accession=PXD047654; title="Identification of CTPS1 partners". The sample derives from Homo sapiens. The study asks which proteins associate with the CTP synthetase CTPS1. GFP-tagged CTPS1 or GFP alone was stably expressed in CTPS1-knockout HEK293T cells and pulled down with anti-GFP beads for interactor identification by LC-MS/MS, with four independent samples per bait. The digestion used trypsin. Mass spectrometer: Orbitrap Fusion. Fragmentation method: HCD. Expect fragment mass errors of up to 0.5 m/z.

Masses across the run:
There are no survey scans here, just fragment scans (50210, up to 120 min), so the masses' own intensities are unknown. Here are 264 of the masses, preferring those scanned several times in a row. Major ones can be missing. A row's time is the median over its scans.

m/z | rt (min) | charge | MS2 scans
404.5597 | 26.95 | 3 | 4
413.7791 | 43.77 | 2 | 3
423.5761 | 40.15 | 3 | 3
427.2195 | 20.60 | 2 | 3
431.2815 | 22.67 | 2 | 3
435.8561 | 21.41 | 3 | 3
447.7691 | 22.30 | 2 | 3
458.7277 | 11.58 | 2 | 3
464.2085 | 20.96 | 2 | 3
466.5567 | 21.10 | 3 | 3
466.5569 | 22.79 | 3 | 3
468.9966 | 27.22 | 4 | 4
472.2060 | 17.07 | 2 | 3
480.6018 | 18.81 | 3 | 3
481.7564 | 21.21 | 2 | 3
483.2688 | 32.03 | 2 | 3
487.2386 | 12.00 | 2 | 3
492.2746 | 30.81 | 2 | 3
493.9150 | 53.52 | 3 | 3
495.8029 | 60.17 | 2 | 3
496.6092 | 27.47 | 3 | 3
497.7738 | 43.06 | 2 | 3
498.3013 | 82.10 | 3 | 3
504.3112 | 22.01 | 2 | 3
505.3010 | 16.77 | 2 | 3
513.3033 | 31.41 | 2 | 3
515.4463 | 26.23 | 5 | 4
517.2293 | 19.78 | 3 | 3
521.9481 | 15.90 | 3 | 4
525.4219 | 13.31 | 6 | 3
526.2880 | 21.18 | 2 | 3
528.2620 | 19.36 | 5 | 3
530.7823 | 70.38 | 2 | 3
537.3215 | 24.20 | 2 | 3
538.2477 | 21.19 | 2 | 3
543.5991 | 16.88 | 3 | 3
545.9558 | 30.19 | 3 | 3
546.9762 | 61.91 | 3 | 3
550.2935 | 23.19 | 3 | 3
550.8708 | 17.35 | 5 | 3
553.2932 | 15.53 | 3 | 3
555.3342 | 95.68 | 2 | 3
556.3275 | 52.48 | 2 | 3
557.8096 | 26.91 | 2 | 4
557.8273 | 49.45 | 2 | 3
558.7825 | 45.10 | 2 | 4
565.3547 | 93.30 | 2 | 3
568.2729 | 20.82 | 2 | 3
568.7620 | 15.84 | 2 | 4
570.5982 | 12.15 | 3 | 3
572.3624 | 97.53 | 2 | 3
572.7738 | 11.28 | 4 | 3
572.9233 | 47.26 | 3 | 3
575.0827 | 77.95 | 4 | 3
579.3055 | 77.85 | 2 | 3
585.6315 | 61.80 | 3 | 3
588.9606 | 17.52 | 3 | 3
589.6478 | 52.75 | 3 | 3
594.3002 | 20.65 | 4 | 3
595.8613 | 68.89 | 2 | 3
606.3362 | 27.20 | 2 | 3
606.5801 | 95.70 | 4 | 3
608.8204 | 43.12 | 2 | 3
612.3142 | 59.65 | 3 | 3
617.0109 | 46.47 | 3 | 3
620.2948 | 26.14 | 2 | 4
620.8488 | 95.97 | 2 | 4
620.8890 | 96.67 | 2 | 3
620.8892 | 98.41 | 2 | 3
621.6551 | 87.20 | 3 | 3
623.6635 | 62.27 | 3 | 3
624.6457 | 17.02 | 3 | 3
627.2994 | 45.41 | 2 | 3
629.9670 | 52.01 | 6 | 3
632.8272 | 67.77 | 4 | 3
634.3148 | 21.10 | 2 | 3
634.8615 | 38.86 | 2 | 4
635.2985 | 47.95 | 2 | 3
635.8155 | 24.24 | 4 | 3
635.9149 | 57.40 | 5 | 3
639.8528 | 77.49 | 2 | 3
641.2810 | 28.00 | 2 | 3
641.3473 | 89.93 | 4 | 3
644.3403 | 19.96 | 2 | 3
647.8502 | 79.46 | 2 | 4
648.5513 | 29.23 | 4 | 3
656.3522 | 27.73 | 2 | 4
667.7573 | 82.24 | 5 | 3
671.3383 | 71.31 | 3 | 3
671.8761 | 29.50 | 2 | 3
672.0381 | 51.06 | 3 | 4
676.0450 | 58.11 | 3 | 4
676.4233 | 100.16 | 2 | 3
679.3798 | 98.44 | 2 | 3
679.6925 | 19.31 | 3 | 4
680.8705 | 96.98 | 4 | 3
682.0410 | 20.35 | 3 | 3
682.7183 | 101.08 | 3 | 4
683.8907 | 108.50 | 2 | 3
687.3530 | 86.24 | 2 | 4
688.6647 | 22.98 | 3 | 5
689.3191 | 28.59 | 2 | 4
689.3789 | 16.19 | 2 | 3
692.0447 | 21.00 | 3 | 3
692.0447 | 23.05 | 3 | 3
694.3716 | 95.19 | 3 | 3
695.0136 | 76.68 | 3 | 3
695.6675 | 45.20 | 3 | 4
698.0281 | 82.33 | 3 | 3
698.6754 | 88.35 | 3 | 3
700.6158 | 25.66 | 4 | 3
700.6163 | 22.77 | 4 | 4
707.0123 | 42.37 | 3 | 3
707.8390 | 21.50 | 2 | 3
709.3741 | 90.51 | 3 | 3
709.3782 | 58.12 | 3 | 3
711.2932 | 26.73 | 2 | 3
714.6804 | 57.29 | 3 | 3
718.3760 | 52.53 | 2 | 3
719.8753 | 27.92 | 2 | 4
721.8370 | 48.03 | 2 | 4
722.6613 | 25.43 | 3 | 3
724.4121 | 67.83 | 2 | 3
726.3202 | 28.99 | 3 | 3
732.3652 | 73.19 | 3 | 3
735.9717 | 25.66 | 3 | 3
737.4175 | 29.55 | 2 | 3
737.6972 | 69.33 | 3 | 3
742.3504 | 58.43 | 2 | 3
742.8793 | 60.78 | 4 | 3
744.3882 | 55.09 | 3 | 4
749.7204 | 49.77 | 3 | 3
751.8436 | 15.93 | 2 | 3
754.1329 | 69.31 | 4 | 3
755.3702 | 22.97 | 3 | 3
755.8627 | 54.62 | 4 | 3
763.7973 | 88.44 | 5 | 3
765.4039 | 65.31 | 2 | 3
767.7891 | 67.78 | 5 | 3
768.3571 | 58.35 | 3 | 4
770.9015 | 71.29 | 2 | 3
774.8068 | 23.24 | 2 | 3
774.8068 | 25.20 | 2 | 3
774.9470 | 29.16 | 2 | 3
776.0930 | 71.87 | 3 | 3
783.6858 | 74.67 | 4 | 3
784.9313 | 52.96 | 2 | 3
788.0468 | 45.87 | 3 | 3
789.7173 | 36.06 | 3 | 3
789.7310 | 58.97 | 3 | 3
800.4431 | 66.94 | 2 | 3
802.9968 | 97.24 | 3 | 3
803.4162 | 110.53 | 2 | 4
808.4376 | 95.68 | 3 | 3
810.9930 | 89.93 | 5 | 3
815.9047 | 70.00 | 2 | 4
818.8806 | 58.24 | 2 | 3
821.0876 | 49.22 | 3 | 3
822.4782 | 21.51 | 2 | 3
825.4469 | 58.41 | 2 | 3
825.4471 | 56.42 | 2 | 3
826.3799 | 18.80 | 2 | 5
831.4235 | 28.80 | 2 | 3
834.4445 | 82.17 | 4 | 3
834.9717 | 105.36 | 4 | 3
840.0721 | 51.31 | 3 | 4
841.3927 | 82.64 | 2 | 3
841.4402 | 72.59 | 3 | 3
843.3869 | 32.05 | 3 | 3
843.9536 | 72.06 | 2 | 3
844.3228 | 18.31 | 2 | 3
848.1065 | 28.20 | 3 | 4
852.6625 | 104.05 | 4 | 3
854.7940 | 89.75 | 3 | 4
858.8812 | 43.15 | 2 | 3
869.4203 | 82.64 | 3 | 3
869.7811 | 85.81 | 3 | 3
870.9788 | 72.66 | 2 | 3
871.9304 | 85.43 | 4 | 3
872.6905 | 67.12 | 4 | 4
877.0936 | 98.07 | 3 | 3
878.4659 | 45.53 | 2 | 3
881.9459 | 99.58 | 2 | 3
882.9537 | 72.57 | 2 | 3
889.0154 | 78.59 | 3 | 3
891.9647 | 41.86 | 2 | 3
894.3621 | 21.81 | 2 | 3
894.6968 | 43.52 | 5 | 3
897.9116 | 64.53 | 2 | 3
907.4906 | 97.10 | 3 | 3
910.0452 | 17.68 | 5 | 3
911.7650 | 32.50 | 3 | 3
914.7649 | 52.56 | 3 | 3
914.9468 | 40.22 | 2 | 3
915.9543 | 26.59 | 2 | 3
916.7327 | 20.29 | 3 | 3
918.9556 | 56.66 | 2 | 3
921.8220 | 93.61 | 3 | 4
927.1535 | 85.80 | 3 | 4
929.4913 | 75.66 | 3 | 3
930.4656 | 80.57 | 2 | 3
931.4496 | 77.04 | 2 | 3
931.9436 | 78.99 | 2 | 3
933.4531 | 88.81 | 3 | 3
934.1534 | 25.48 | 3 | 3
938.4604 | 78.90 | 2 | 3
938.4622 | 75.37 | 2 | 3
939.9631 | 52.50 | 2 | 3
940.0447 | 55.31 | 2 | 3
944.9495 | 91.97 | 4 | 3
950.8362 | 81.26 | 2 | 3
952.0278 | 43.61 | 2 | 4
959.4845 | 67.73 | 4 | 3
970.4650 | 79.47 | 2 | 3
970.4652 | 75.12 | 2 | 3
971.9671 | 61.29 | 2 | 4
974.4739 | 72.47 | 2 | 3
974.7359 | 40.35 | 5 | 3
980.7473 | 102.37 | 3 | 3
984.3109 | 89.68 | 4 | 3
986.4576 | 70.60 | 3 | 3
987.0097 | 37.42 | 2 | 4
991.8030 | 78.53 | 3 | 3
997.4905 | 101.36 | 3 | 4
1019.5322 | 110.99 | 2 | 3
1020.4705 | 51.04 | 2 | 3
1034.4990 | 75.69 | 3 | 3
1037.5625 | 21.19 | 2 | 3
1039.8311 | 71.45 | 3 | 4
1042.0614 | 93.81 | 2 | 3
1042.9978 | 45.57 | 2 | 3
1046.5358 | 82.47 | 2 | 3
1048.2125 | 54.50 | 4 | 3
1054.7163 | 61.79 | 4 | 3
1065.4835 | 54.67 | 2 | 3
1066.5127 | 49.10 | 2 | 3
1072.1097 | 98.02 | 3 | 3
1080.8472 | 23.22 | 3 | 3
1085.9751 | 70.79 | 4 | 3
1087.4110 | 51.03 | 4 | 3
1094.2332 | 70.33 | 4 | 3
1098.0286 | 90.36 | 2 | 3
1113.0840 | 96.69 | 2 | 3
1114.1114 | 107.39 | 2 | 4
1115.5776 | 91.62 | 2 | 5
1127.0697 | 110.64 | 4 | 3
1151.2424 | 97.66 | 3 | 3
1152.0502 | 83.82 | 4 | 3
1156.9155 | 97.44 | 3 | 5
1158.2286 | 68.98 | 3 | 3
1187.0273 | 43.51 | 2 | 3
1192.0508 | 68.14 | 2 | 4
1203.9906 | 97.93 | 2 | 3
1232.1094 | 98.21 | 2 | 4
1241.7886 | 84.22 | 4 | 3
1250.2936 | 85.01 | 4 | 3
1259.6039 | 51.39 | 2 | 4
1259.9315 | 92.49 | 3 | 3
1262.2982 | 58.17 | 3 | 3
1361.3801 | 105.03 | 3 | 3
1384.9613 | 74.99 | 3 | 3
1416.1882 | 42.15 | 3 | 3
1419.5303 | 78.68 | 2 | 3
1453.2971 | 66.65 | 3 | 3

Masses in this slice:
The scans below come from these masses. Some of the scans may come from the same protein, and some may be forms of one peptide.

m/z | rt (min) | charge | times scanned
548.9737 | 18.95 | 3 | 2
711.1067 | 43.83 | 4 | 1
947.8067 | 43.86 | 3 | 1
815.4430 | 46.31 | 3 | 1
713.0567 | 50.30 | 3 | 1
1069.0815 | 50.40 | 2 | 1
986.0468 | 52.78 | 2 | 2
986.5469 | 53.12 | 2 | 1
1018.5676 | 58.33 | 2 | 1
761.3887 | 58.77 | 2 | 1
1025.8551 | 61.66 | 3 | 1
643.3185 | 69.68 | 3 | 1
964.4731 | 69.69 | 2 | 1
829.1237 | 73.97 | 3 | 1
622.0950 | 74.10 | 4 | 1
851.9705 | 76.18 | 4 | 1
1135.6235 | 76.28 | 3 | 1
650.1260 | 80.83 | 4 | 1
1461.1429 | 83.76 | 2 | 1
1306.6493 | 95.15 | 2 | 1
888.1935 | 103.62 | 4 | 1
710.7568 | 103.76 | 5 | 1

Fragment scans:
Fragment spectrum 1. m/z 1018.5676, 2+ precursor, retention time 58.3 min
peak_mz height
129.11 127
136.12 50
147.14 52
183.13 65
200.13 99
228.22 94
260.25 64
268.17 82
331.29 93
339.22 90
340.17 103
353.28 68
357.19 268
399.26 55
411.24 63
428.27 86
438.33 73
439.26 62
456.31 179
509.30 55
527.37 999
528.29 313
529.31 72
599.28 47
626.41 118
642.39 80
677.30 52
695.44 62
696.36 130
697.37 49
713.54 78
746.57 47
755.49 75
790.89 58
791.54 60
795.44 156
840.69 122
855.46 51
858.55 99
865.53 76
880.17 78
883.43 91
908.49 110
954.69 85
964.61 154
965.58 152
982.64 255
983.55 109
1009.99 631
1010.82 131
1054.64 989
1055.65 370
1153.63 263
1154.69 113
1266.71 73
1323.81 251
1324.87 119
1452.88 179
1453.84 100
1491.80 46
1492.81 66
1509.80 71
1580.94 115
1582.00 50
Annotation:
- 147.14: y1+ +K
- 260.25: y2+ +I
- 331.29: y3+ +A
- 527.37: y5+ +PV
- 642.39: y6+ +D
- 858.55: y8+ +SE
- 1054.64: y10+ +PV
- 1153.63: y11+ +V
- 1266.71: y12+ +L
- 1323.81: y13+ +G
- 1452.88: y14+ +E
- 1580.94: y15+ +K
- 790.89: y15++
- 840.69: y16++ +V
- 954.69: y18++ +VE
- 228.22: b2+ +QV
- 357.19: b3+ +E
- 456.31: b4+ +V
- 713.54: b6+ +KE
- 883.43: b8+ +GL
- 982.64: b9+ +V
- 1509.80: b14+
- 755.49: b14++
- 129.11: y1-H2O+
- 509.30: y5-H2O+
- 339.22: b3-H2O+
- 340.17: b3-NH3+
- 438.33: b4-H2O+
- 695.44: b6-H2O+
- 696.36: b6-NH3+
- 865.53: b8-H2O+
- 964.61: b9-H2O+
- 1491.80: b14-H2O+
- 1492.81: b14-NH3+
- 200.13: a2+
- 428.27: a4+
- 855.46: a8+
- 1009.99: precursor-H2O++
- 528.29: y5+ isotope
- 697.37: b6-NH3+ isotope
- 983.55: b9+ isotope
- 1055.65: y10+ isotope
- 1154.69: y11+ isotope
- 1324.87: y13+ isotope
- 1453.84: y14+ isotope
- 1582.00: y15+ isotope
Top hit: QVEVKEGLVPVSEDPVAIK
P(correct): 99%
Protein: Ubiquitin carboxyl-terminal hydrolase 10 (USP10, Q14694)

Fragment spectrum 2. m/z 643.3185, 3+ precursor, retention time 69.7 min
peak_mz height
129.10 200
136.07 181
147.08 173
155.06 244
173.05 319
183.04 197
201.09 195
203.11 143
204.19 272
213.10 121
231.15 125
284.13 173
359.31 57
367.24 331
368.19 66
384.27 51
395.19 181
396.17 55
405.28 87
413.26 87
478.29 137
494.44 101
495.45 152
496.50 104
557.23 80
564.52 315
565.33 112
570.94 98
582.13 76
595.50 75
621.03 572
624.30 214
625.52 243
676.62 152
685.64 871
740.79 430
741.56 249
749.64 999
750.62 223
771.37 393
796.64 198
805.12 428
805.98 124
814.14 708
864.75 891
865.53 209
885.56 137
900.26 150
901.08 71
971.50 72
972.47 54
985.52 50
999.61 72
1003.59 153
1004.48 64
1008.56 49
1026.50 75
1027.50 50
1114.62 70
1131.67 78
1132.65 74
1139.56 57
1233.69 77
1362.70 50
Annotation:
- 147.08: y1+ +K
- 204.19: y2+ +G
- 367.24: y3+ +Y
- 495.45: y4+ +Q
- 624.30: y5+ +E
- 771.37: y6+ +F
- 971.50: y8+ +SL
- 564.52: y9++ +R
- 621.03: y10++ +I
- 685.64: y11++ +E
- 749.64: y12++ +Q
- 814.14: y13++ +E
- 864.75: y14++ +T
- 900.26: y15++ +A
- 201.09: b2+ +EA
- 129.10: y1-H2O+
- 805.12: y13-H2O++
- 183.04: b2-H2O+
- 284.13: b3-H2O+
- 413.26: b4-H2O+
- 1026.50: b9-H2O+
- 1139.56: b10-H2O+
- 173.05: a2+
- 136.07: Y immonium
- 368.19: y3+ isotope
- 972.47: y8+ isotope
Top hit: EATEQEIRSLFEQYGK
P(correct): 99%
Protein: RNA-binding protein 4 (RBM4, Q9BWF3) (or a close relative)

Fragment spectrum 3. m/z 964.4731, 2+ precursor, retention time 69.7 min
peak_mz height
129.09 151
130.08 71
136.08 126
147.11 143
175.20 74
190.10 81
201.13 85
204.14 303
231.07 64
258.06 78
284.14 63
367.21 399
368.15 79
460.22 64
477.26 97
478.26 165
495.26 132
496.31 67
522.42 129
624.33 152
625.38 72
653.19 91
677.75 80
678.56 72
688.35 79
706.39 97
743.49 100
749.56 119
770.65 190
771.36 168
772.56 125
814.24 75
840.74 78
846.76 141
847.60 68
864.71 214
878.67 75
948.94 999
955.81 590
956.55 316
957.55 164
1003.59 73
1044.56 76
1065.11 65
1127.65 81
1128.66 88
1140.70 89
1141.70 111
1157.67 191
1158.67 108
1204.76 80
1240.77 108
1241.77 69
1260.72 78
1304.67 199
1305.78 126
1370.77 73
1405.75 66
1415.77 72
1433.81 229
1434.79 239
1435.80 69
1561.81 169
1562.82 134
Same neutral mass as scan 2, in a different charge state and at about the same time. The peaks in common include that scan's y1+, y2+, y3+, y4+, y5+, y6+, y12++ and y14++.
Annotation:
- 147.11: y1+ +K
- 204.14: y2+ +G
- 367.21: y3+ +Y
- 495.26: y4+ +Q
- 624.33: y5+ +E
- 771.36: y6+ +F
- 1127.65: y9+ +RSL
- 1240.77: y10+ +I
- 749.56: y12++ +QE
- 864.71: y14++ +TE
- 201.13: b2+ +EA
- 688.35: b6+
- 1044.56: b9+ +IRS
- 1157.67: b10+ +L
- 1304.67: b11+ +F
- 1433.81: b12+ +E
- 1561.81: b13+ +Q
- 129.09: y1-H2O+
- 477.26: y4-H2O+
- 478.26: y4-NH3+
- 284.14: b3-H2O+
- 1415.77: b12-H2O+
- 1405.75: a12+
- 955.81: precursor-H2O++
- 136.08: Y immonium
- 368.15: y3+ isotope
- 625.38: y5+ isotope
- 1158.67: b10+ isotope
- 1241.77: y10+ isotope
- 1305.78: b11+ isotope
- 1434.79: b12+ isotope
- 1562.82: b13+ isotope
Top hit: EATEQEIRSLFEQYGK
P(correct): 99%
Protein: RNA-binding protein 4 (RBM4, Q9BWF3) (or a close relative)

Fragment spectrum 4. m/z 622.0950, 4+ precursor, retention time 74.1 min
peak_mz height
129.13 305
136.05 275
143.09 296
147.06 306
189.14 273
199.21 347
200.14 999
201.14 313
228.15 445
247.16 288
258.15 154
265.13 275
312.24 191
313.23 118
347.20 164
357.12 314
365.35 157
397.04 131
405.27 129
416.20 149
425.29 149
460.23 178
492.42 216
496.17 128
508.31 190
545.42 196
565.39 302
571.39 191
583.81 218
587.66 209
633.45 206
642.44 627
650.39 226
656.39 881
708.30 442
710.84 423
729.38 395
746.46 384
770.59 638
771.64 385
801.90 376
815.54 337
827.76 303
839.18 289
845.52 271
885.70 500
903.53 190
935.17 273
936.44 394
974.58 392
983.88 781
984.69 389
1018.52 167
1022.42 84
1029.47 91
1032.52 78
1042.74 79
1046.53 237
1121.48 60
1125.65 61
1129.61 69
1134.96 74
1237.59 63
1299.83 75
Annotation:
- 147.06: y1+ +K
- 545.42: y5+
- 642.44: y6+ +P
- 729.38: y7+ +S
- 365.35: y7++
- 405.27: y11+++
- 1299.83: y12+ +S
- 650.39: y12++
- 827.76: y15++ +LEI
- 885.70: y16++ +D
- 935.17: y17++ +V
- 983.88: y18++ +P
- 656.39: y18+++
- 1129.61: y20++ +EY
- 228.15: b2+ +NI
- 357.12: b3+ +E
- 416.20: b7++
- 129.13: y1-H2O+
- 200.14: a2+
- 136.05: Y immonium
Top hit: NIEYPVDLEISKELLSPGVKNK
P(correct): 99%
Protein: Ubiquitin carboxyl-terminal hydrolase 10 (USP10, Q14694)

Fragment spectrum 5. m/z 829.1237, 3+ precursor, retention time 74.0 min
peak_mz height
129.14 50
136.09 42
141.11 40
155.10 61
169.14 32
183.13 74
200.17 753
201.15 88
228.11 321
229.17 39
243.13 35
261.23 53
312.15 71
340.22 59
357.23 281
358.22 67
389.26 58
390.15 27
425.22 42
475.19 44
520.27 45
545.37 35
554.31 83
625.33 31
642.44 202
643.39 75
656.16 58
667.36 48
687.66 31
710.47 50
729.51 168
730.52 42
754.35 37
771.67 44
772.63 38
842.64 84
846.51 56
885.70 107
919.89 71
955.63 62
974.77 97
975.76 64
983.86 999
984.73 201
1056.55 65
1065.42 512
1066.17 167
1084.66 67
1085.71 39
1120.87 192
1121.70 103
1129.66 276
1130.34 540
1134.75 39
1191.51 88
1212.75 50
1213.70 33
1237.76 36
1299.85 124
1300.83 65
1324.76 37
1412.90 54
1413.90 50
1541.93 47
Same neutral mass as scan 4, at another charge and at about the same time. Recurring here: that scan's b3+, y5+, y6+, y7+, y12+, y16++, y18++ and y20++.
Annotation:
- 261.23: y2+ +NK
- 389.26: y3+ +K
- 545.37: y5+ +GV
- 642.44: y6+ +P
- 729.51: y7+ +S
- 842.64: y8+ +L
- 955.63: y9+ +L
- 1084.66: y10+ +E
- 1212.75: y11+ +K
- 1299.85: y12+ +S
- 1412.90: y13+ +I
- 1541.93: y14+ +E
- 771.67: y14++
- 885.70: y16++ +DL
- 983.86: y18++ +PV
- 1065.42: y19++ +Y
- 1129.66: y20++ +E
- 228.11: b2+ +NI
- 357.23: b3+ +E
- 520.27: b4+ +Y
- 129.14: y1-H2O+
- 243.13: y2-H2O+
- 625.33: y6-NH3+
- 974.77: y18-H2O++
- 1120.87: y20-H2O++
- 340.22: b3-NH3+
- 200.17: a2+
- 136.09: Y immonium
- 358.22: b3+ isotope
- 643.39: y6+ isotope
- 730.52: y7+ isotope
- 1085.71: y10+ isotope
- 1213.70: y11+ isotope
- 1300.83: y12+ isotope
- 1413.90: y13+ isotope
Top hit: NIEYPVDLEISKELLSPGVKNK
P(correct): 99%
Protein: Ubiquitin carboxyl-terminal hydrolase 10 (USP10, Q14694)

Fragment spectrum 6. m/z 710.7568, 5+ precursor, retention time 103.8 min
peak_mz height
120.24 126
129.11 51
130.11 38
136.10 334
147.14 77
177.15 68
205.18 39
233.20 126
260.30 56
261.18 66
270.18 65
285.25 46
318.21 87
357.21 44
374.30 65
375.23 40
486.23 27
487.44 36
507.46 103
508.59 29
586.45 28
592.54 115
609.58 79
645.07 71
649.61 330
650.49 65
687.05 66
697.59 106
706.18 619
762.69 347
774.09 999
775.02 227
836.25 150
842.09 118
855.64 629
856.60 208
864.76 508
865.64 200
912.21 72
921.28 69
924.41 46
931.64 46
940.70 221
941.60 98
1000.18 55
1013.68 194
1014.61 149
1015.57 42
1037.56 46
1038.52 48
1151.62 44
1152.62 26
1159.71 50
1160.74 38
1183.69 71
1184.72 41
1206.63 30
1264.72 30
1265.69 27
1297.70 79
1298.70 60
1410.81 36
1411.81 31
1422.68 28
Annotation:
- 374.30: y3+ +NLK
- 1013.68: y8+
- 507.46: y8++
- 1183.69: y10+ +GL
- 592.54: y10++
- 1297.70: y11+ +N
- 649.61: y11++
- 1410.81: y12+ +L
- 706.18: y12++
- 762.69: y13++ +I
- 836.25: y14++ +F
- 864.76: y15++ +G
- 921.28: y16++ +L
- 645.07: b12++
- 774.09: b14++ +EE
- 855.64: b15++ +Y
- 940.70: b17++ +LG
- 129.11: y1-H2O+
- 270.18: b3-H2O+
- 486.23: b5-H2O+
- 120.24: F immonium
- 136.10: Y immonium
- 1014.61: y8+ isotope
- 1184.72: y10+ isotope
- 1298.70: y11+ isotope
- 1411.81: y12+ isotope
Top hit: SSLSEKGRQEDAEEYLGFILNGLHEEMLNLK
P(correct): 99%
Protein: Ubiquitin carboxyl-terminal hydrolase 10 (USP10, Q14694)

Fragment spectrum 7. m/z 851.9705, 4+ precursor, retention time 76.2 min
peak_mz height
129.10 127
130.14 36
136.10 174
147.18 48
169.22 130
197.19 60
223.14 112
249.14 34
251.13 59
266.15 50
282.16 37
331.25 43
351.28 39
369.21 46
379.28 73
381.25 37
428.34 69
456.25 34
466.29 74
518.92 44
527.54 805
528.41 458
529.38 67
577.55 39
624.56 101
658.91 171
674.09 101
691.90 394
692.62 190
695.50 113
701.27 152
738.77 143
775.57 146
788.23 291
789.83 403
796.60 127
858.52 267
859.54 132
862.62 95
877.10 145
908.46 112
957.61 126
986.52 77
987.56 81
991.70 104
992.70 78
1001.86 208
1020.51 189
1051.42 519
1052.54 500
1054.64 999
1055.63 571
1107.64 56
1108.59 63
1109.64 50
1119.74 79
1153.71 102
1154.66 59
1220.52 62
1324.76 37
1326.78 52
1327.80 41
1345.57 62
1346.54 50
Relative to scan 1, the neutral mass is about 1368.73 Da heavier. The peaks in common include scan 1's y1+, y3+, y5+, y8+, y10+ and y11+.
Annotation:
- 147.18: y1+ +K
- 331.25: y3+ +AI
- 527.54: y5+ +PV
- 858.52: y8+ +SED
- 957.61: y9+ +V
- 1054.64: y10+ +P
- 1153.71: y11+ +V
- 577.55: y11++
- 1345.57: y25++
- 251.13: b2+ +YS
- 129.10: y1-H2O+
- 624.56: y6-H2O+
- 908.46: b9-H2O+
- 223.14: a2+ or b4++
- 136.10: Y immonium
- 859.54: y8+ isotope
- 1055.63: y10+ isotope
- 1154.66: y11+ isotope
Top hit: YSPPAISPLVSEKQVEVKEGLVPVSEDPVAIK
P(correct): 90%
Protein: Ubiquitin carboxyl-terminal hydrolase 10 (USP10, Q14694)

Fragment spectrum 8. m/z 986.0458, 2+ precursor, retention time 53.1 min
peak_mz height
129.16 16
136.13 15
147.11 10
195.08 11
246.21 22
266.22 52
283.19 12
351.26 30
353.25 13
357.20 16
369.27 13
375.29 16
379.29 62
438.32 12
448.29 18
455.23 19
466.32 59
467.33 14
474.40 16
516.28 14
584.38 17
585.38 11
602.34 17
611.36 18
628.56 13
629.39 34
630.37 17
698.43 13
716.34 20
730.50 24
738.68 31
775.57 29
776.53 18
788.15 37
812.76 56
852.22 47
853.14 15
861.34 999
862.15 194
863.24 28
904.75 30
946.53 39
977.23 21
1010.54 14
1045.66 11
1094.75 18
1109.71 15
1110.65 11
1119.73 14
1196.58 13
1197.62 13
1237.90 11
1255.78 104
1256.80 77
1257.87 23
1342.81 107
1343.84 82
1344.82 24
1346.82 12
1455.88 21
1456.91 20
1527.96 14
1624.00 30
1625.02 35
Annotation:
- 246.21: y2+ +VK
- 375.29: y3+ +E
- 730.50: y6+ +KQV
- 946.53: y8+ +SE
- 1255.78: y11+ +PLV
- 1342.81: y12+ +S
- 1455.88: y13+ +I
- 1624.00: y15+ +PA
- 812.76: y15++
- 861.34: y16++ +P
- 904.75: y17++ +S
- 629.39: b6+
- 716.34: b7+ +S
- 852.22: y16-H2O++
- 977.23: precursor-H2O++
- 630.37: b6+ isotope
- 1256.80: y11+ isotope
- 1343.84: y12+ isotope
- 1456.91: y13+ isotope
- 1625.02: y15+ isotope
Top hit: YSPPAISPLVSEKQVEVK
P(correct): 99%
Protein: Ubiquitin carboxyl-terminal hydrolase 10 (USP10, Q14694)

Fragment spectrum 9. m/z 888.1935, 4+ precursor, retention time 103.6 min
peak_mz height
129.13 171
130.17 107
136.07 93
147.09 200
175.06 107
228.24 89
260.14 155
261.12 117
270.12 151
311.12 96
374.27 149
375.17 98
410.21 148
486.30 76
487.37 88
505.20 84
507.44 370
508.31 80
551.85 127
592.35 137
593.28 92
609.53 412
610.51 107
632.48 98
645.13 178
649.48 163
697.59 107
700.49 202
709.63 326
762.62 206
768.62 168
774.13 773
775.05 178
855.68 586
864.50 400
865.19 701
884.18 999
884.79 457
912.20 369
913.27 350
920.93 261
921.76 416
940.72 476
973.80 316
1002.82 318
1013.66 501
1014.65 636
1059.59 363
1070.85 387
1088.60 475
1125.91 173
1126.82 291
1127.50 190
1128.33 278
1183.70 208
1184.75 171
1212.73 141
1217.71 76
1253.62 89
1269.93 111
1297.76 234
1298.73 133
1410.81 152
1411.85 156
Same neutral mass as scan 6, at another charge and at about the same time. The peaks in common include that scan's y8++, y10+, y10++, y11+, y11++, y12+, y13++ and y15++.
Annotation:
- 374.27: y3+ +NLK
- 1013.66: y8+
- 507.44: y8++
- 1126.82: y9+ +L
- 1183.70: y10+ +G
- 592.35: y10++
- 1297.76: y11+ +N
- 649.48: y11++
- 1410.81: y12+ +L
- 762.62: y13++ +I
- 864.50: y15++ +GF
- 1002.82: y17++ +YL
- 1088.60: y28+++
- 175.06: b2+ +SS
- 632.48: b6+
- 551.85: b10++
- 1217.71: b11+ +D
- 609.53: b11++
- 645.13: b12++ +A
- 709.63: b13++ +E
- 774.13: b14++ +E
- 855.68: b15++ +Y
- 912.20: b16++ +L
- 940.72: b17++ +G
- 1070.85: b19++ +FI
- 1127.50: b20++ +L
- 1212.73: b22++ +NG
- 129.13: y1-H2O+
- 486.30: b5-H2O+
- 147.09: y1+ or a2+
- 487.37: y4+ or b9++
- 973.80: y25+++ or b9+
- 1059.59: y27+++ or b28+++
- 884.18: precursor-H2O++++
- 136.07: Y immonium
- 1184.75: y10+ isotope
- 1298.73: y11+ isotope
- 1411.85: y12+ isotope
Top hit: SSLSEKGRQEDAEEYLGFILNGLHEEMLNLK
P(correct): 99%
Protein: Ubiquitin carboxyl-terminal hydrolase 10 (USP10, Q14694)

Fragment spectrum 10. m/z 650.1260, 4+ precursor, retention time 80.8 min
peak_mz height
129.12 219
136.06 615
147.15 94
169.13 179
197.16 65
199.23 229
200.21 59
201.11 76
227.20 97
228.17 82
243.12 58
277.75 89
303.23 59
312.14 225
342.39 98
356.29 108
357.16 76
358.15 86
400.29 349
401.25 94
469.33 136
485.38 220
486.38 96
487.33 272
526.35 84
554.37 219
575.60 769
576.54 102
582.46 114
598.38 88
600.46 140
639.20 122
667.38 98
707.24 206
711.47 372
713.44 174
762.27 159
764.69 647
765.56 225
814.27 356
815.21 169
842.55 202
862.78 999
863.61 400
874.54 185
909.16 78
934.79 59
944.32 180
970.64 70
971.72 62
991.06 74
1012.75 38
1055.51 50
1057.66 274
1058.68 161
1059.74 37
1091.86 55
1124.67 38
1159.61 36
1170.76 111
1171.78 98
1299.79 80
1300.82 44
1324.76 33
Annotation:
- 147.15: y1+ +K
- 303.23: y3+ +GV
- 400.29: y4+ +P
- 201.11: y4++
- 487.33: y5+ +S
- 600.46: y6+ +L
- 713.44: y7+ +L
- 842.55: y8+ +E
- 970.64: y9+ +K
- 1057.66: y10+ +S
- 1170.76: y11+ +I
- 1299.79: y12+ +E
- 707.24: y13++ +L
- 764.69: y14++ +D
- 814.27: y15++ +V
- 862.78: y16++ +P
- 575.60: y16+++
- 944.32: y17++ +Y
- 227.20: b2+ +LI
- 469.33: b4+ +KN
- 582.46: b5+ +I
- 711.47: b6+ +E
- 356.29: b6++
- 874.54: b7+ +Y
- 129.12: y1-H2O+
- 199.23: a2+
- 136.06: Y immonium
- 401.25: y4+ isotope
- 1058.68: y10+ isotope
- 1171.78: y11+ isotope
- 1300.82: y12+ isotope
Top hit: LIKNIEYPVDLEISKELLSPGVK
P(correct): 99%
Protein: Ubiquitin carboxyl-terminal hydrolase 10 (USP10, Q14694)

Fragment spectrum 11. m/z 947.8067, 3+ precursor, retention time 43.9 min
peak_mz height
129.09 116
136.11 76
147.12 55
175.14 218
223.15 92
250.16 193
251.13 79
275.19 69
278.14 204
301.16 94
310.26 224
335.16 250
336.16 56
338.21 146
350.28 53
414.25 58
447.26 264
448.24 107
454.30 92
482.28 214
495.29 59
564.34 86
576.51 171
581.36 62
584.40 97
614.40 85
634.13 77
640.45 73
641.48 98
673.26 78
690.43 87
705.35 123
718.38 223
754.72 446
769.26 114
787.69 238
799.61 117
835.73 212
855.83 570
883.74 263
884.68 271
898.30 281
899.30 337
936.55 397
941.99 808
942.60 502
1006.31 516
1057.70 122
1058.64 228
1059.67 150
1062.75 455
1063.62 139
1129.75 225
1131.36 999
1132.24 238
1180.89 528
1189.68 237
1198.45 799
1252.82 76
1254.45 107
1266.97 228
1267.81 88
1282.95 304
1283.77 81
Annotation:
- 147.12: y1+ +K
- 310.26: y2+ +Y
- 447.26: y3+ +H
- 584.40: y4+ +H
- 576.51: y9++
- 634.13: y10++ +D
- 769.26: y13++ +AAE
- 1006.31: y17++
- 1062.75: y18++ +I
- 1131.36: y19++ +H
- 754.72: y19+++
- 1180.89: y20++ +V
- 1254.45: y21++ +F
- 1282.95: y22++ +G
- 855.83: y22+++
- 278.14: b2+ +NY
- 335.16: b3+ +G
- 482.28: b4+ +F
- 581.36: b5+ +V
- 718.38: b6+ +H
- 1129.75: b20++
- 1198.45: b21++ +H
- 1266.97: b22++ +H
- 899.30: b23+++ +Y
- 129.09: y1-H2O+
- 250.16: a2+
- 454.30: a4+
- 564.34: b5-NH3+ or b15+++
- 136.11: Y immonium
- 448.24: y3+ isotope
Top hit: NYGFVHIEDKTAAEDAIRNLHHYK
P(correct): 99%
Protein: RNA-binding protein 4 (RBM4, Q9BWF3) (or a close relative)

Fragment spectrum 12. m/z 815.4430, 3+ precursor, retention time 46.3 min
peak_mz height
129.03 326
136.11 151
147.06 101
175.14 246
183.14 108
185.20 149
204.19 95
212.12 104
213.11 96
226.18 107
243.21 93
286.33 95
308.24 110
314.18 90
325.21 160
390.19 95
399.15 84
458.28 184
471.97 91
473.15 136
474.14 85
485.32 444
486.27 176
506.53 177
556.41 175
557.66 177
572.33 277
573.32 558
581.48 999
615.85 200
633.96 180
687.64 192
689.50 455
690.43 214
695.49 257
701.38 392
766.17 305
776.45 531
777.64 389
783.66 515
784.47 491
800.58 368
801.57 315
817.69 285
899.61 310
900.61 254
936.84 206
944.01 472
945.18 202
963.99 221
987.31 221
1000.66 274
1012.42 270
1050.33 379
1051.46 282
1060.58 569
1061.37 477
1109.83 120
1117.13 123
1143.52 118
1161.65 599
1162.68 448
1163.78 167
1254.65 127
Annotation:
- 175.14: y1+ +R
- 701.38: y6+
- 800.58: y7+ +V
- 899.61: y8+ +V
- 987.31: y17++
- 1254.65: b11+
- 458.28: y4-H2O+
- 556.41: y5-NH3+ or b5-NH3+
- 573.32: y5+ or b5+
- 936.84: y16++ or b16++
- 136.11: Y immonium
Top hit: IDDQTVKVINQYQVVKPTAER
P(correct): 99%
Protein: Ubiquitin carboxyl-terminal hydrolase 10 (USP10, Q14694)

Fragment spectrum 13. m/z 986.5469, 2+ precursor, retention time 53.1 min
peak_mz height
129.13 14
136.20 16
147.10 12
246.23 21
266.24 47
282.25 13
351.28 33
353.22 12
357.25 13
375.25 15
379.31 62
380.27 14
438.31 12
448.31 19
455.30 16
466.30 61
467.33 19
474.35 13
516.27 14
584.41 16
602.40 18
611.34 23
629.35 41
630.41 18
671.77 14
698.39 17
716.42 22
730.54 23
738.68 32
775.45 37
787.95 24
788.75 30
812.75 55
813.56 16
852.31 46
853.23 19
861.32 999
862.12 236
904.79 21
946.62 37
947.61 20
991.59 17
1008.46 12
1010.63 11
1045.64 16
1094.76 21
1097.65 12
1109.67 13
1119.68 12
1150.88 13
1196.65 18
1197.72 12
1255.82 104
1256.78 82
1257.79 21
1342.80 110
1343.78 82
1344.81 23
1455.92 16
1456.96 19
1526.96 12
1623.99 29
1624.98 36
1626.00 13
Annotation:
- 246.23: y2+ +VK
- 375.25: y3+ +E
- 474.35: y4+ +V
- 602.40: y5+ +Q
- 730.54: y6+ +K
- 946.62: y8+ +SE
- 1255.82: y11+ +PLV
- 1342.80: y12+ +S
- 1623.99: y15+ +PAI
- 812.75: y15++
- 861.32: y16++ +P
- 904.79: y17++ +S
- 629.35: b6+
- 716.42: b7+ +S
- 611.34: b6-H2O+
- 1094.76: b11-H2O+
- 630.41: b6+ isotope
- 947.61: y8+ isotope
- 1256.78: y11+ isotope
- 1343.78: y12+ isotope
- 1624.98: y15+ isotope
Top hit: YSPPAISPLVSEKQVEVK isolated at M+1
P(correct): 99%
Protein: Ubiquitin carboxyl-terminal hydrolase 10 (USP10, Q14694)

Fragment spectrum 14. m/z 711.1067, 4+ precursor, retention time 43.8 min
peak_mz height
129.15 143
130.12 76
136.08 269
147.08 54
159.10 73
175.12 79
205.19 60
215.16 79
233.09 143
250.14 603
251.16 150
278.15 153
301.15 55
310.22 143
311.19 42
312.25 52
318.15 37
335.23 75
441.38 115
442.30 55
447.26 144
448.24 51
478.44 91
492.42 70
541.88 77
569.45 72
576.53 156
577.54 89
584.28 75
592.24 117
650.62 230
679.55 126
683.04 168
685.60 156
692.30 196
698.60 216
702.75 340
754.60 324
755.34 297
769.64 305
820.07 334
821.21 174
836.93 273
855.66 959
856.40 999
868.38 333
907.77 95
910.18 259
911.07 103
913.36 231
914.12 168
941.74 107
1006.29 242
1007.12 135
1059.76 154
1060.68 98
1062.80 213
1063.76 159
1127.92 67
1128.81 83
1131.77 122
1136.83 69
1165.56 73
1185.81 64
Same neutral mass as scan 11, at another charge and at about the same time. The peaks in common include that scan's y3+, y4+, y9++, y13++, y17++, y18++, y19+++ and y22+++.
Annotation:
- 147.08: y1+ +K
- 310.22: y2+ +Y
- 447.26: y3+ +H
- 584.28: y4+ +H
- 576.53: y9++
- 698.60: y11++ +ED
- 769.64: y13++ +AA
- 820.07: y14++ +T
- 941.74: y16++ +DK
- 1006.29: y17++ +E
- 1062.80: y18++ +I
- 754.60: y19+++ +H
- 855.66: y22+++ +GFV
- 910.18: y23+++ +Y
- 278.15: b2+ +NY
- 335.23: b3+ +G
- 129.15: y1-H2O+
- 318.15: b3-NH3+
- 250.14: a2+
- 679.55: b12-H2O++ or y5-H2O+
- 136.08: Y immonium
- 448.24: y3+ isotope
Top hit: NYGFVHIEDKTAAEDAIRNLHHYK
P(correct): 99%
Protein: RNA-binding protein 4 (RBM4, Q9BWF3) (or a close relative)

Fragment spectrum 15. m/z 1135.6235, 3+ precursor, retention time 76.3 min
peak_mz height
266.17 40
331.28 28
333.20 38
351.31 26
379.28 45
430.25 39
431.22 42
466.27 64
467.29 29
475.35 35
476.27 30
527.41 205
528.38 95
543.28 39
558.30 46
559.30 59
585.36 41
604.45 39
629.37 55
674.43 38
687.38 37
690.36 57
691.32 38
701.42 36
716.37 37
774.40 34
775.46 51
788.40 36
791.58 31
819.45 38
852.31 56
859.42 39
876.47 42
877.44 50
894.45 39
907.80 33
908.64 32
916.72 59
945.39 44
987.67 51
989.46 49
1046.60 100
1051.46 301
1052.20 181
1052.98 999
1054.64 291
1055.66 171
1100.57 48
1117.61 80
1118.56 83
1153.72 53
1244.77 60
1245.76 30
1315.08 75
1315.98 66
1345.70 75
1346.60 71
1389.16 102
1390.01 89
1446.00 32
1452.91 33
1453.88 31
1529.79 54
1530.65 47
Same neutral mass as scan 7, in a different charge state and at about the same time. Shared peaks include scan 7's y3+, y5+, y10+ and y11+.
Annotation:
- 331.28: y3+ +AIK
- 527.41: y5+ +PV
- 1054.64: y10+
- 1153.72: y11+ +V
- 1452.91: y14+ +EGL
- 1389.16: y26++
- 629.37: b6+
- 716.37: b7+ +S
- 1046.60: y30-H2O+++
- 1117.61: b21-H2O++
- 1118.56: b21-NH3++
- 528.38: y5+ isotope
- 1055.66: y10+ isotope
- 1453.88: y14+ isotope
Top hit: YSPPAISPLVSEKQVEVKEGLVPVSEDPVAIK
P(correct): 90%
Protein: Ubiquitin carboxyl-terminal hydrolase 10 (USP10, Q14694)

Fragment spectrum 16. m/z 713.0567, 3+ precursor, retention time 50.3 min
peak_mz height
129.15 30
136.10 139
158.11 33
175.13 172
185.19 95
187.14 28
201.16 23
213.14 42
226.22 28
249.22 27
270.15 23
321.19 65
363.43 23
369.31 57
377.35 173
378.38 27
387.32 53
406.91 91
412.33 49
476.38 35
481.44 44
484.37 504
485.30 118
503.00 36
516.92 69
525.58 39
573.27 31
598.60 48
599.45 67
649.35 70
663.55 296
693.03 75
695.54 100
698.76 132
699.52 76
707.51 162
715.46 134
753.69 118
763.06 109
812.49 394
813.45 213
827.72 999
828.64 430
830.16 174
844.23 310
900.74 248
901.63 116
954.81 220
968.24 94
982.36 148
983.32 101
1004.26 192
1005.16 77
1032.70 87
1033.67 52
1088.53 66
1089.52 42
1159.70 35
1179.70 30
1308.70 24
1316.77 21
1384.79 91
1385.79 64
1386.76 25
Annotation:
- 175.13: y1+ +R
- 226.22: y3++ +IY
- 715.46: y5+ +TY
- 812.49: y6+ +P
- 406.91: y6++
- 1088.53: y8+ +FE
- 1159.70: y9+ +A
- 1384.79: y12+ +PGA
- 693.03: y12++
- 827.72: y14++ +IR
- 213.14: b2+ +IV
- 369.31: b3+ +R
- 484.37: b4+ +D
- 377.35: b6++ +IR
- 525.58: b10++
- 663.55: b12++ +FE
- 844.23: b15++ +PTY
- 900.74: b16++ +I
- 982.36: b17++ +Y
- 158.11: y1-NH3+
- 321.19: y2-NH3+
- 1032.70: b10-NH3+
- 1179.70: b11-NH3+
- 185.19: a2+ or b3++
- 753.69: b14-H2O++ or b6+
- 707.51: precursor-H2O+++
- 136.10: Y immonium
- 485.30: b4+ isotope
- 813.45: y6+ isotope
- 1033.67: b10-NH3+ isotope
- 1089.52: y8+ isotope
- 1385.79: y12+ isotope
Top hit: IVRDIRPGAAFEPTYIYR
P(correct): 99%
Protein: Ubiquitin carboxyl-terminal hydrolase 10 (USP10, Q14694)

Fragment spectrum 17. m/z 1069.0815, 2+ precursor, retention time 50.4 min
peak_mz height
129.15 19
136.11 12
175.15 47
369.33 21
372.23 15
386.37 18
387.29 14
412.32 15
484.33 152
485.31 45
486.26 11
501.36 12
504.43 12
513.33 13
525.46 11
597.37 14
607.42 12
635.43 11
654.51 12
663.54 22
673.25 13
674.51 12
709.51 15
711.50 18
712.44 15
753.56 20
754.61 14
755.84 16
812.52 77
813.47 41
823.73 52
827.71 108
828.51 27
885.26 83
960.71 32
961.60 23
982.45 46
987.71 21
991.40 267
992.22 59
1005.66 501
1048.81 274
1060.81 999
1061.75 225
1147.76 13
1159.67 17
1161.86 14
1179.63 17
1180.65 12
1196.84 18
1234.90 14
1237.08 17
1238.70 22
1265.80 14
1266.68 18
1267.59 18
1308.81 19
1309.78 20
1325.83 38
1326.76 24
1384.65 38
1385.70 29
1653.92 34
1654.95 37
The same neutral mass as scan 16, in a different charge state and at about the same time. Recurring here: that scan's b3+, b4+, b12++, y1+, y6+, y12+ and y14++.
Annotation:
- 175.15: y1+ +R
- 812.52: y6+
- 1384.65: y12+
- 1653.92: y14+ +IR
- 827.71: y14++
- 885.26: y15++ +D
- 369.33: b3+ +IVR
- 484.33: b4+ +D
- 753.56: b6+ +IR
- 1325.83: b12+
- 663.54: b12++
- 960.71: b9-H2O+
- 136.11: Y immonium
- 485.31: b4+ isotope
- 813.47: y6+ isotope
- 1326.76: b12+ isotope
- 1385.70: y12+ isotope
- 1654.95: y14+ isotope
Top hit: IVRDIRPGAAFEPTYIYR
P(correct): 99%
Protein: Ubiquitin carboxyl-terminal hydrolase 10 (USP10, Q14694)

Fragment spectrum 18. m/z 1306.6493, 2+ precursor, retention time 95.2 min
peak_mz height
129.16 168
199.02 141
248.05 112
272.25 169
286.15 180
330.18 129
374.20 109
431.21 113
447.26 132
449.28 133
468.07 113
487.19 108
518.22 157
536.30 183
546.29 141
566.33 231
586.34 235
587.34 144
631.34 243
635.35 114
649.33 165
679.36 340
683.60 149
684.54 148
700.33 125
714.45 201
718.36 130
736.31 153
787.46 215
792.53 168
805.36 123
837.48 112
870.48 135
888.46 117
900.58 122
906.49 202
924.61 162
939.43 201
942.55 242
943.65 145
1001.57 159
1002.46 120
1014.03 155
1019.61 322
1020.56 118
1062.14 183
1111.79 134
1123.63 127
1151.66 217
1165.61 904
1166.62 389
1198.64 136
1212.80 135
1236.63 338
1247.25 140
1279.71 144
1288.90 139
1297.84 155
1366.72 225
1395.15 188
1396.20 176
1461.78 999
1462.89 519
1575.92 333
Annotation:
- 566.33: y6+
- 679.36: y7+ +L
- 792.53: y8+ +I
- 939.43: y9+ +F
- 1165.61: y11+ +PE
- 1236.63: y12+ +A
- 1461.78: y14+ +PQ
- 1575.92: y15+ +N
- 199.02: b2+ +TP
- 286.15: b3+ +S
- 449.28: b4+ +Y
- 536.30: b5+ +S
- 649.33: b6+ +I
- 736.31: b7+ +S
- 1151.66: b11+
- 129.16: y1-H2O+
- 431.21: b4-H2O+
- 518.22: b5-H2O+
- 631.34: b6-H2O+
- 718.36: b7-H2O+
- 805.36: b8-H2O+
- 906.49: b9-H2O+
- 1019.61: b10-H2O+
- 1123.63: a11+
- 1297.84: precursor-H2O++
- 1020.56: b10-H2O+ isotope
- 1166.62: y11+ isotope
- 1462.89: y14+ isotope
Top hit: TPSYSISSTLNPQAPEFILGCTASK
P(correct): 99%
Protein: Ubiquitin carboxyl-terminal hydrolase 10 (USP10, Q14694)

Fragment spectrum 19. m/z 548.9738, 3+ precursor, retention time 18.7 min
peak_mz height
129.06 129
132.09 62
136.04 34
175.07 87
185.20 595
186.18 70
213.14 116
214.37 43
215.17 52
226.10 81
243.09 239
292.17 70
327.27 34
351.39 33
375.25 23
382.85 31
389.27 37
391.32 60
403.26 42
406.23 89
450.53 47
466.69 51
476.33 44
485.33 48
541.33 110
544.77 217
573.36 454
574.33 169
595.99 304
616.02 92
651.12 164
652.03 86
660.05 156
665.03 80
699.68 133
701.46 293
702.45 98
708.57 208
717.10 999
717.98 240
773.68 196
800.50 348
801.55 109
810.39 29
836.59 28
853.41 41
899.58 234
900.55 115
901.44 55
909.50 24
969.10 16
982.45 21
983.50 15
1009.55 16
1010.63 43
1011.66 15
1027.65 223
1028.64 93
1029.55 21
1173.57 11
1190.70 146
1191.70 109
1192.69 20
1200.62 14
Compared with scan 12, this peptide measures about 799.41 Da lighter. Recurring here: scan 12's y1+, y6+, y7+ and y8+.
Annotation:
- 175.07: y1+ +R
- 375.25: y3+ +AE
- 476.33: y4+ +T
- 573.36: y5+ +P
- 701.46: y6+ +K
- 351.39: y6++
- 800.50: y7+ +V
- 899.58: y8+ +V
- 450.53: y8++
- 1027.65: y9+ +Q
- 1190.70: y10+ +Y
- 595.99: y10++
- 660.05: y11++ +Q
- 717.10: y12++ +N
- 773.68: y13++ +I
- 213.14: b2+ +VI
- 327.27: b3+ +N
- 1010.63: y9-NH3+
- 651.12: y11-H2O++
- 185.20: a2+
- 136.04: Y immonium
- 574.33: y5+ isotope
- 702.45: y6+ isotope
- 801.55: y7+ isotope
- 900.55: y8+ isotope
- 1011.66: y9-NH3+ isotope
- 1028.64: y9+ isotope
- 1191.70: y10+ isotope
Top hit: VINQYQVVKPTAER
P(correct): 99%
Protein: Ubiquitin carboxyl-terminal hydrolase 10 (USP10, Q14694)

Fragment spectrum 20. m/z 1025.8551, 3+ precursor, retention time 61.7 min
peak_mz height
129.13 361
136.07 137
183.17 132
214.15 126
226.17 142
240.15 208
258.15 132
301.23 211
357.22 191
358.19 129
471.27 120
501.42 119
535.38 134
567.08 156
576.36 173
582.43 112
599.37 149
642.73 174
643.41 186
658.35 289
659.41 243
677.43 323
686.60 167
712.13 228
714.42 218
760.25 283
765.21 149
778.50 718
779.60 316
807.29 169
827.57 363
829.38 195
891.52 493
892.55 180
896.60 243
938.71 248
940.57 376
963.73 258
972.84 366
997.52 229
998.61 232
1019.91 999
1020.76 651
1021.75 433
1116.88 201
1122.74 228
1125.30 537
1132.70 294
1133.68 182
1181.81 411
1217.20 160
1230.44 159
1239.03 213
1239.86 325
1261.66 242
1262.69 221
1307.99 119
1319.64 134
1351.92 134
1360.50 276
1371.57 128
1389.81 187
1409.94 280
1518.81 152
Annotation:
- 576.36: y5+
- 677.43: y6+ +T
- 778.50: y7+ +T
- 891.52: y8+ +I
- 1132.70: y10+ +LQ
- 567.08: y10++
- 1261.66: y11+ +E
- 1389.81: y12+ +Q
- 1518.81: y13+ +E
- 760.25: y13++
- 896.60: y16++ +SSV
- 1125.30: y20++
- 1181.81: y21++ +I
- 1239.03: y22++ +D
- 1360.50: y24++ +NQ
- 1409.94: y25++ +V
- 258.15: b2+ +KE
- 357.22: b3+ +V
- 471.27: b4+ +N
- 599.37: b5+ +Q
- 714.42: b6+ +D
- 827.57: b7+ +I
- 940.57: b8+ +L
- 535.38: b9++ +E
- 972.84: b17++
- 129.13: y1-H2O+
- 240.15: b2-H2O+
- 582.43: b5-NH3+
- 963.73: b17-H2O++
- 1019.91: precursor-H2O+++
- 892.55: y8+ isotope
- 1133.68: y10+ isotope
- 1262.69: y11+ isotope
Top hit: KEVNQDILENTSSVEQELQITTGRESK
P(correct): 99%
Protein: Protein ELYS (AHCTF1, Q8WYP5)

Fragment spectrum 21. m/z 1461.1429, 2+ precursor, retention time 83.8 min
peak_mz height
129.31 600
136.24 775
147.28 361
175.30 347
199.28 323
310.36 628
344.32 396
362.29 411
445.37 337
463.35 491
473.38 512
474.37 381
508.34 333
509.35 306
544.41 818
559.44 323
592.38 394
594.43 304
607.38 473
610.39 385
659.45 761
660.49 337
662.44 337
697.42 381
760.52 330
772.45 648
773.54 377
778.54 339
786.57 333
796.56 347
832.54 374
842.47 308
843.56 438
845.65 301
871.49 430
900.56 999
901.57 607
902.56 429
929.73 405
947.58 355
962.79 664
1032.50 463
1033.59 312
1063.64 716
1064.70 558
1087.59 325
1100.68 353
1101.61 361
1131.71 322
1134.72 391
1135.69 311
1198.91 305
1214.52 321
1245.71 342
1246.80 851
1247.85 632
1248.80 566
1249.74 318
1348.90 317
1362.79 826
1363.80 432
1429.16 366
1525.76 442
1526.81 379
Annotation:
- 147.28: y1+ +K
- 310.36: y2+ +Y
- 473.38: y3+ +Y
- 544.41: y4+ +A
- 659.45: y5+ +D
- 772.45: y6+ +L
- 843.56: y7+ +A
- 900.56: y8+ +G
- 1063.64: y9+ +Y
- 1134.72: y10+ +A
- 1362.79: y12+ +NN
- 1525.76: y13+ +Y
- 199.28: b2+ +TP
- 362.29: b3+ +Y
- 463.35: b4+ +T
- 610.39: b5+ +M[Oxidation]
- 697.42: b6+ +S
- 1032.50: b9+ +YGD
- 344.32: b3-H2O+
- 445.37: b4-H2O+
- 592.38: b5-H2O+
- 842.47: b7-H2O+
- 136.24: Y immonium
- 660.49: y5+ isotope
- 773.54: y6+ isotope
- 901.57: y8+ isotope
- 1033.59: b9+ isotope
- 1064.70: y9+ isotope
- 1135.69: y10+ isotope
- 1363.80: y12+ isotope
- 1526.81: y13+ isotope
Top hit: TPYTM[Oxidation]SYGDSLYYNNAYGALDAYYK isolated at M+1
P(correct): 98%
Protein: RNA-binding protein 4 (RBM4, Q9BWF3)

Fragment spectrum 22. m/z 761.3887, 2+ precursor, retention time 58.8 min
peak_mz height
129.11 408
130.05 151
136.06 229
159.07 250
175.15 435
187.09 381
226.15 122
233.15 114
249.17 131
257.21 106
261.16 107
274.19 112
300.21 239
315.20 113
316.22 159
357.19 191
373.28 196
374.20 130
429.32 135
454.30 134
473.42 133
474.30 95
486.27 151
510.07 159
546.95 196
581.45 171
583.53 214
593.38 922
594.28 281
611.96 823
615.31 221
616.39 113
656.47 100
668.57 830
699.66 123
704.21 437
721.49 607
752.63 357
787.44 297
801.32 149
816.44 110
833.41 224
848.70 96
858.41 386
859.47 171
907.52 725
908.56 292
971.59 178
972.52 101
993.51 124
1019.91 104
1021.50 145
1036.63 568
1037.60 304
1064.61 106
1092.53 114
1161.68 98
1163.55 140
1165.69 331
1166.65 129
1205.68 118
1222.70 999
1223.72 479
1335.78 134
Annotation:
- 175.15: y1+ +R
- 274.19: y2+ +V
- 373.28: y3+ +V
- 593.38: y5+ +GY
- 721.49: y6+ +K
- 907.52: y7+ +W
- 454.30: y7++
- 1036.63: y8+ +E
- 1165.69: y9+ +E
- 583.53: y9++
- 1222.70: y10+ +G
- 611.96: y10++
- 1335.78: y11+ +L
- 668.57: y11++
- 704.21: y12++ +A
- 187.09: b2+ +DA
- 300.21: b3+ +L
- 357.19: b4+ +G
- 486.27: b5+ +E
- 615.31: b6+ +E
- 801.32: b7+ +W
- 257.21: y2-NH3+
- 1205.68: y10-NH3+
- 752.63: precursor-H2O++
- 136.06: Y immonium
- 594.28: y5+ isotope
- 616.39: b6+ isotope
- 908.56: y7+ isotope
- 1037.60: y8+ isotope
- 1166.65: y9+ isotope
- 1223.72: y10+ isotope
Top hit: DALGEEWKGYVVR
P(correct): 99%
Protein: Small ribosomal subunit protein eS6 (RPS6, P62753)

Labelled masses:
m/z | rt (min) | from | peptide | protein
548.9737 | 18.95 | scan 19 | VINQYQVVKPTAER | USP10
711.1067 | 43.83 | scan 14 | NYGFVHIEDKTAAEDAIRNLHHYK | RBM4 (or a close relative)
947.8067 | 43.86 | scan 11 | NYGFVHIEDKTAAEDAIRNLHHYK | RBM4 (or a close relative)
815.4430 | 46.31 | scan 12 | IDDQTVKVINQYQVVKPTAER | USP10
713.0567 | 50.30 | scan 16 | IVRDIRPGAAFEPTYIYR | USP10
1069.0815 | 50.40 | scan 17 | IVRDIRPGAAFEPTYIYR | USP10
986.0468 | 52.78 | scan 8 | YSPPAISPLVSEKQVEVK | USP10
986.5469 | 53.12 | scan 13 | YSPPAISPLVSEKQVEVK isolated at M+1 | USP10
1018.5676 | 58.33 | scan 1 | QVEVKEGLVPVSEDPVAIK | USP10
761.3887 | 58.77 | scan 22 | DALGEEWKGYVVR | RPS6
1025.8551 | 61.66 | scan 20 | KEVNQDILENTSSVEQELQITTGRESK | AHCTF1
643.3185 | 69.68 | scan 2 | EATEQEIRSLFEQYGK | RBM4 (or a close relative)
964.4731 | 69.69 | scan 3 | EATEQEIRSLFEQYGK | RBM4 (or a close relative)
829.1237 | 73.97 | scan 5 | NIEYPVDLEISKELLSPGVKNK | USP10
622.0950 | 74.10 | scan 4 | NIEYPVDLEISKELLSPGVKNK | USP10
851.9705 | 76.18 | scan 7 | YSPPAISPLVSEKQVEVKEGLVPVSEDPVAIK | USP10
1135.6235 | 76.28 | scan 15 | YSPPAISPLVSEKQVEVKEGLVPVSEDPVAIK | USP10
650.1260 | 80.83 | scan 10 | LIKNIEYPVDLEISKELLSPGVK | USP10
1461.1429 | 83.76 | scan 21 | TPYTM[Oxidation]SYGDSLYYNNAYGALDAYYK isolated at M+1 | RBM4
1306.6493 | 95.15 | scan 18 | TPSYSISSTLNPQAPEFILGCTASK | USP10
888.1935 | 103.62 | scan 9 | SSLSEKGRQEDAEEYLGFILNGLHEEMLNLK | USP10
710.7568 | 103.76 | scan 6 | SSLSEKGRQEDAEEYLGFILNGLHEEMLNLK | USP10

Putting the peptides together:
- Scans 1, 4, 5, 6, 7, 8, 9, 10, 12, 13, 15, 16, 17, 18 and 19: 10 peptides of Ubiquitin carboxyl-terminal hydrolase 10 (USP10, Q14694). These scans cover residues 74-98, 364-395, 489-506, 513-543, 700-724 and 765-785 of its 798 residues.
- Scans 2, 3, 11, 14 and 21: 3 peptides of RNA-binding protein 4 (RBM4, Q9BWF3). These scans cover residues 12-27, 36-59 and 199-223 of its 364 residues. 2 of the peptides could also come from a close relative.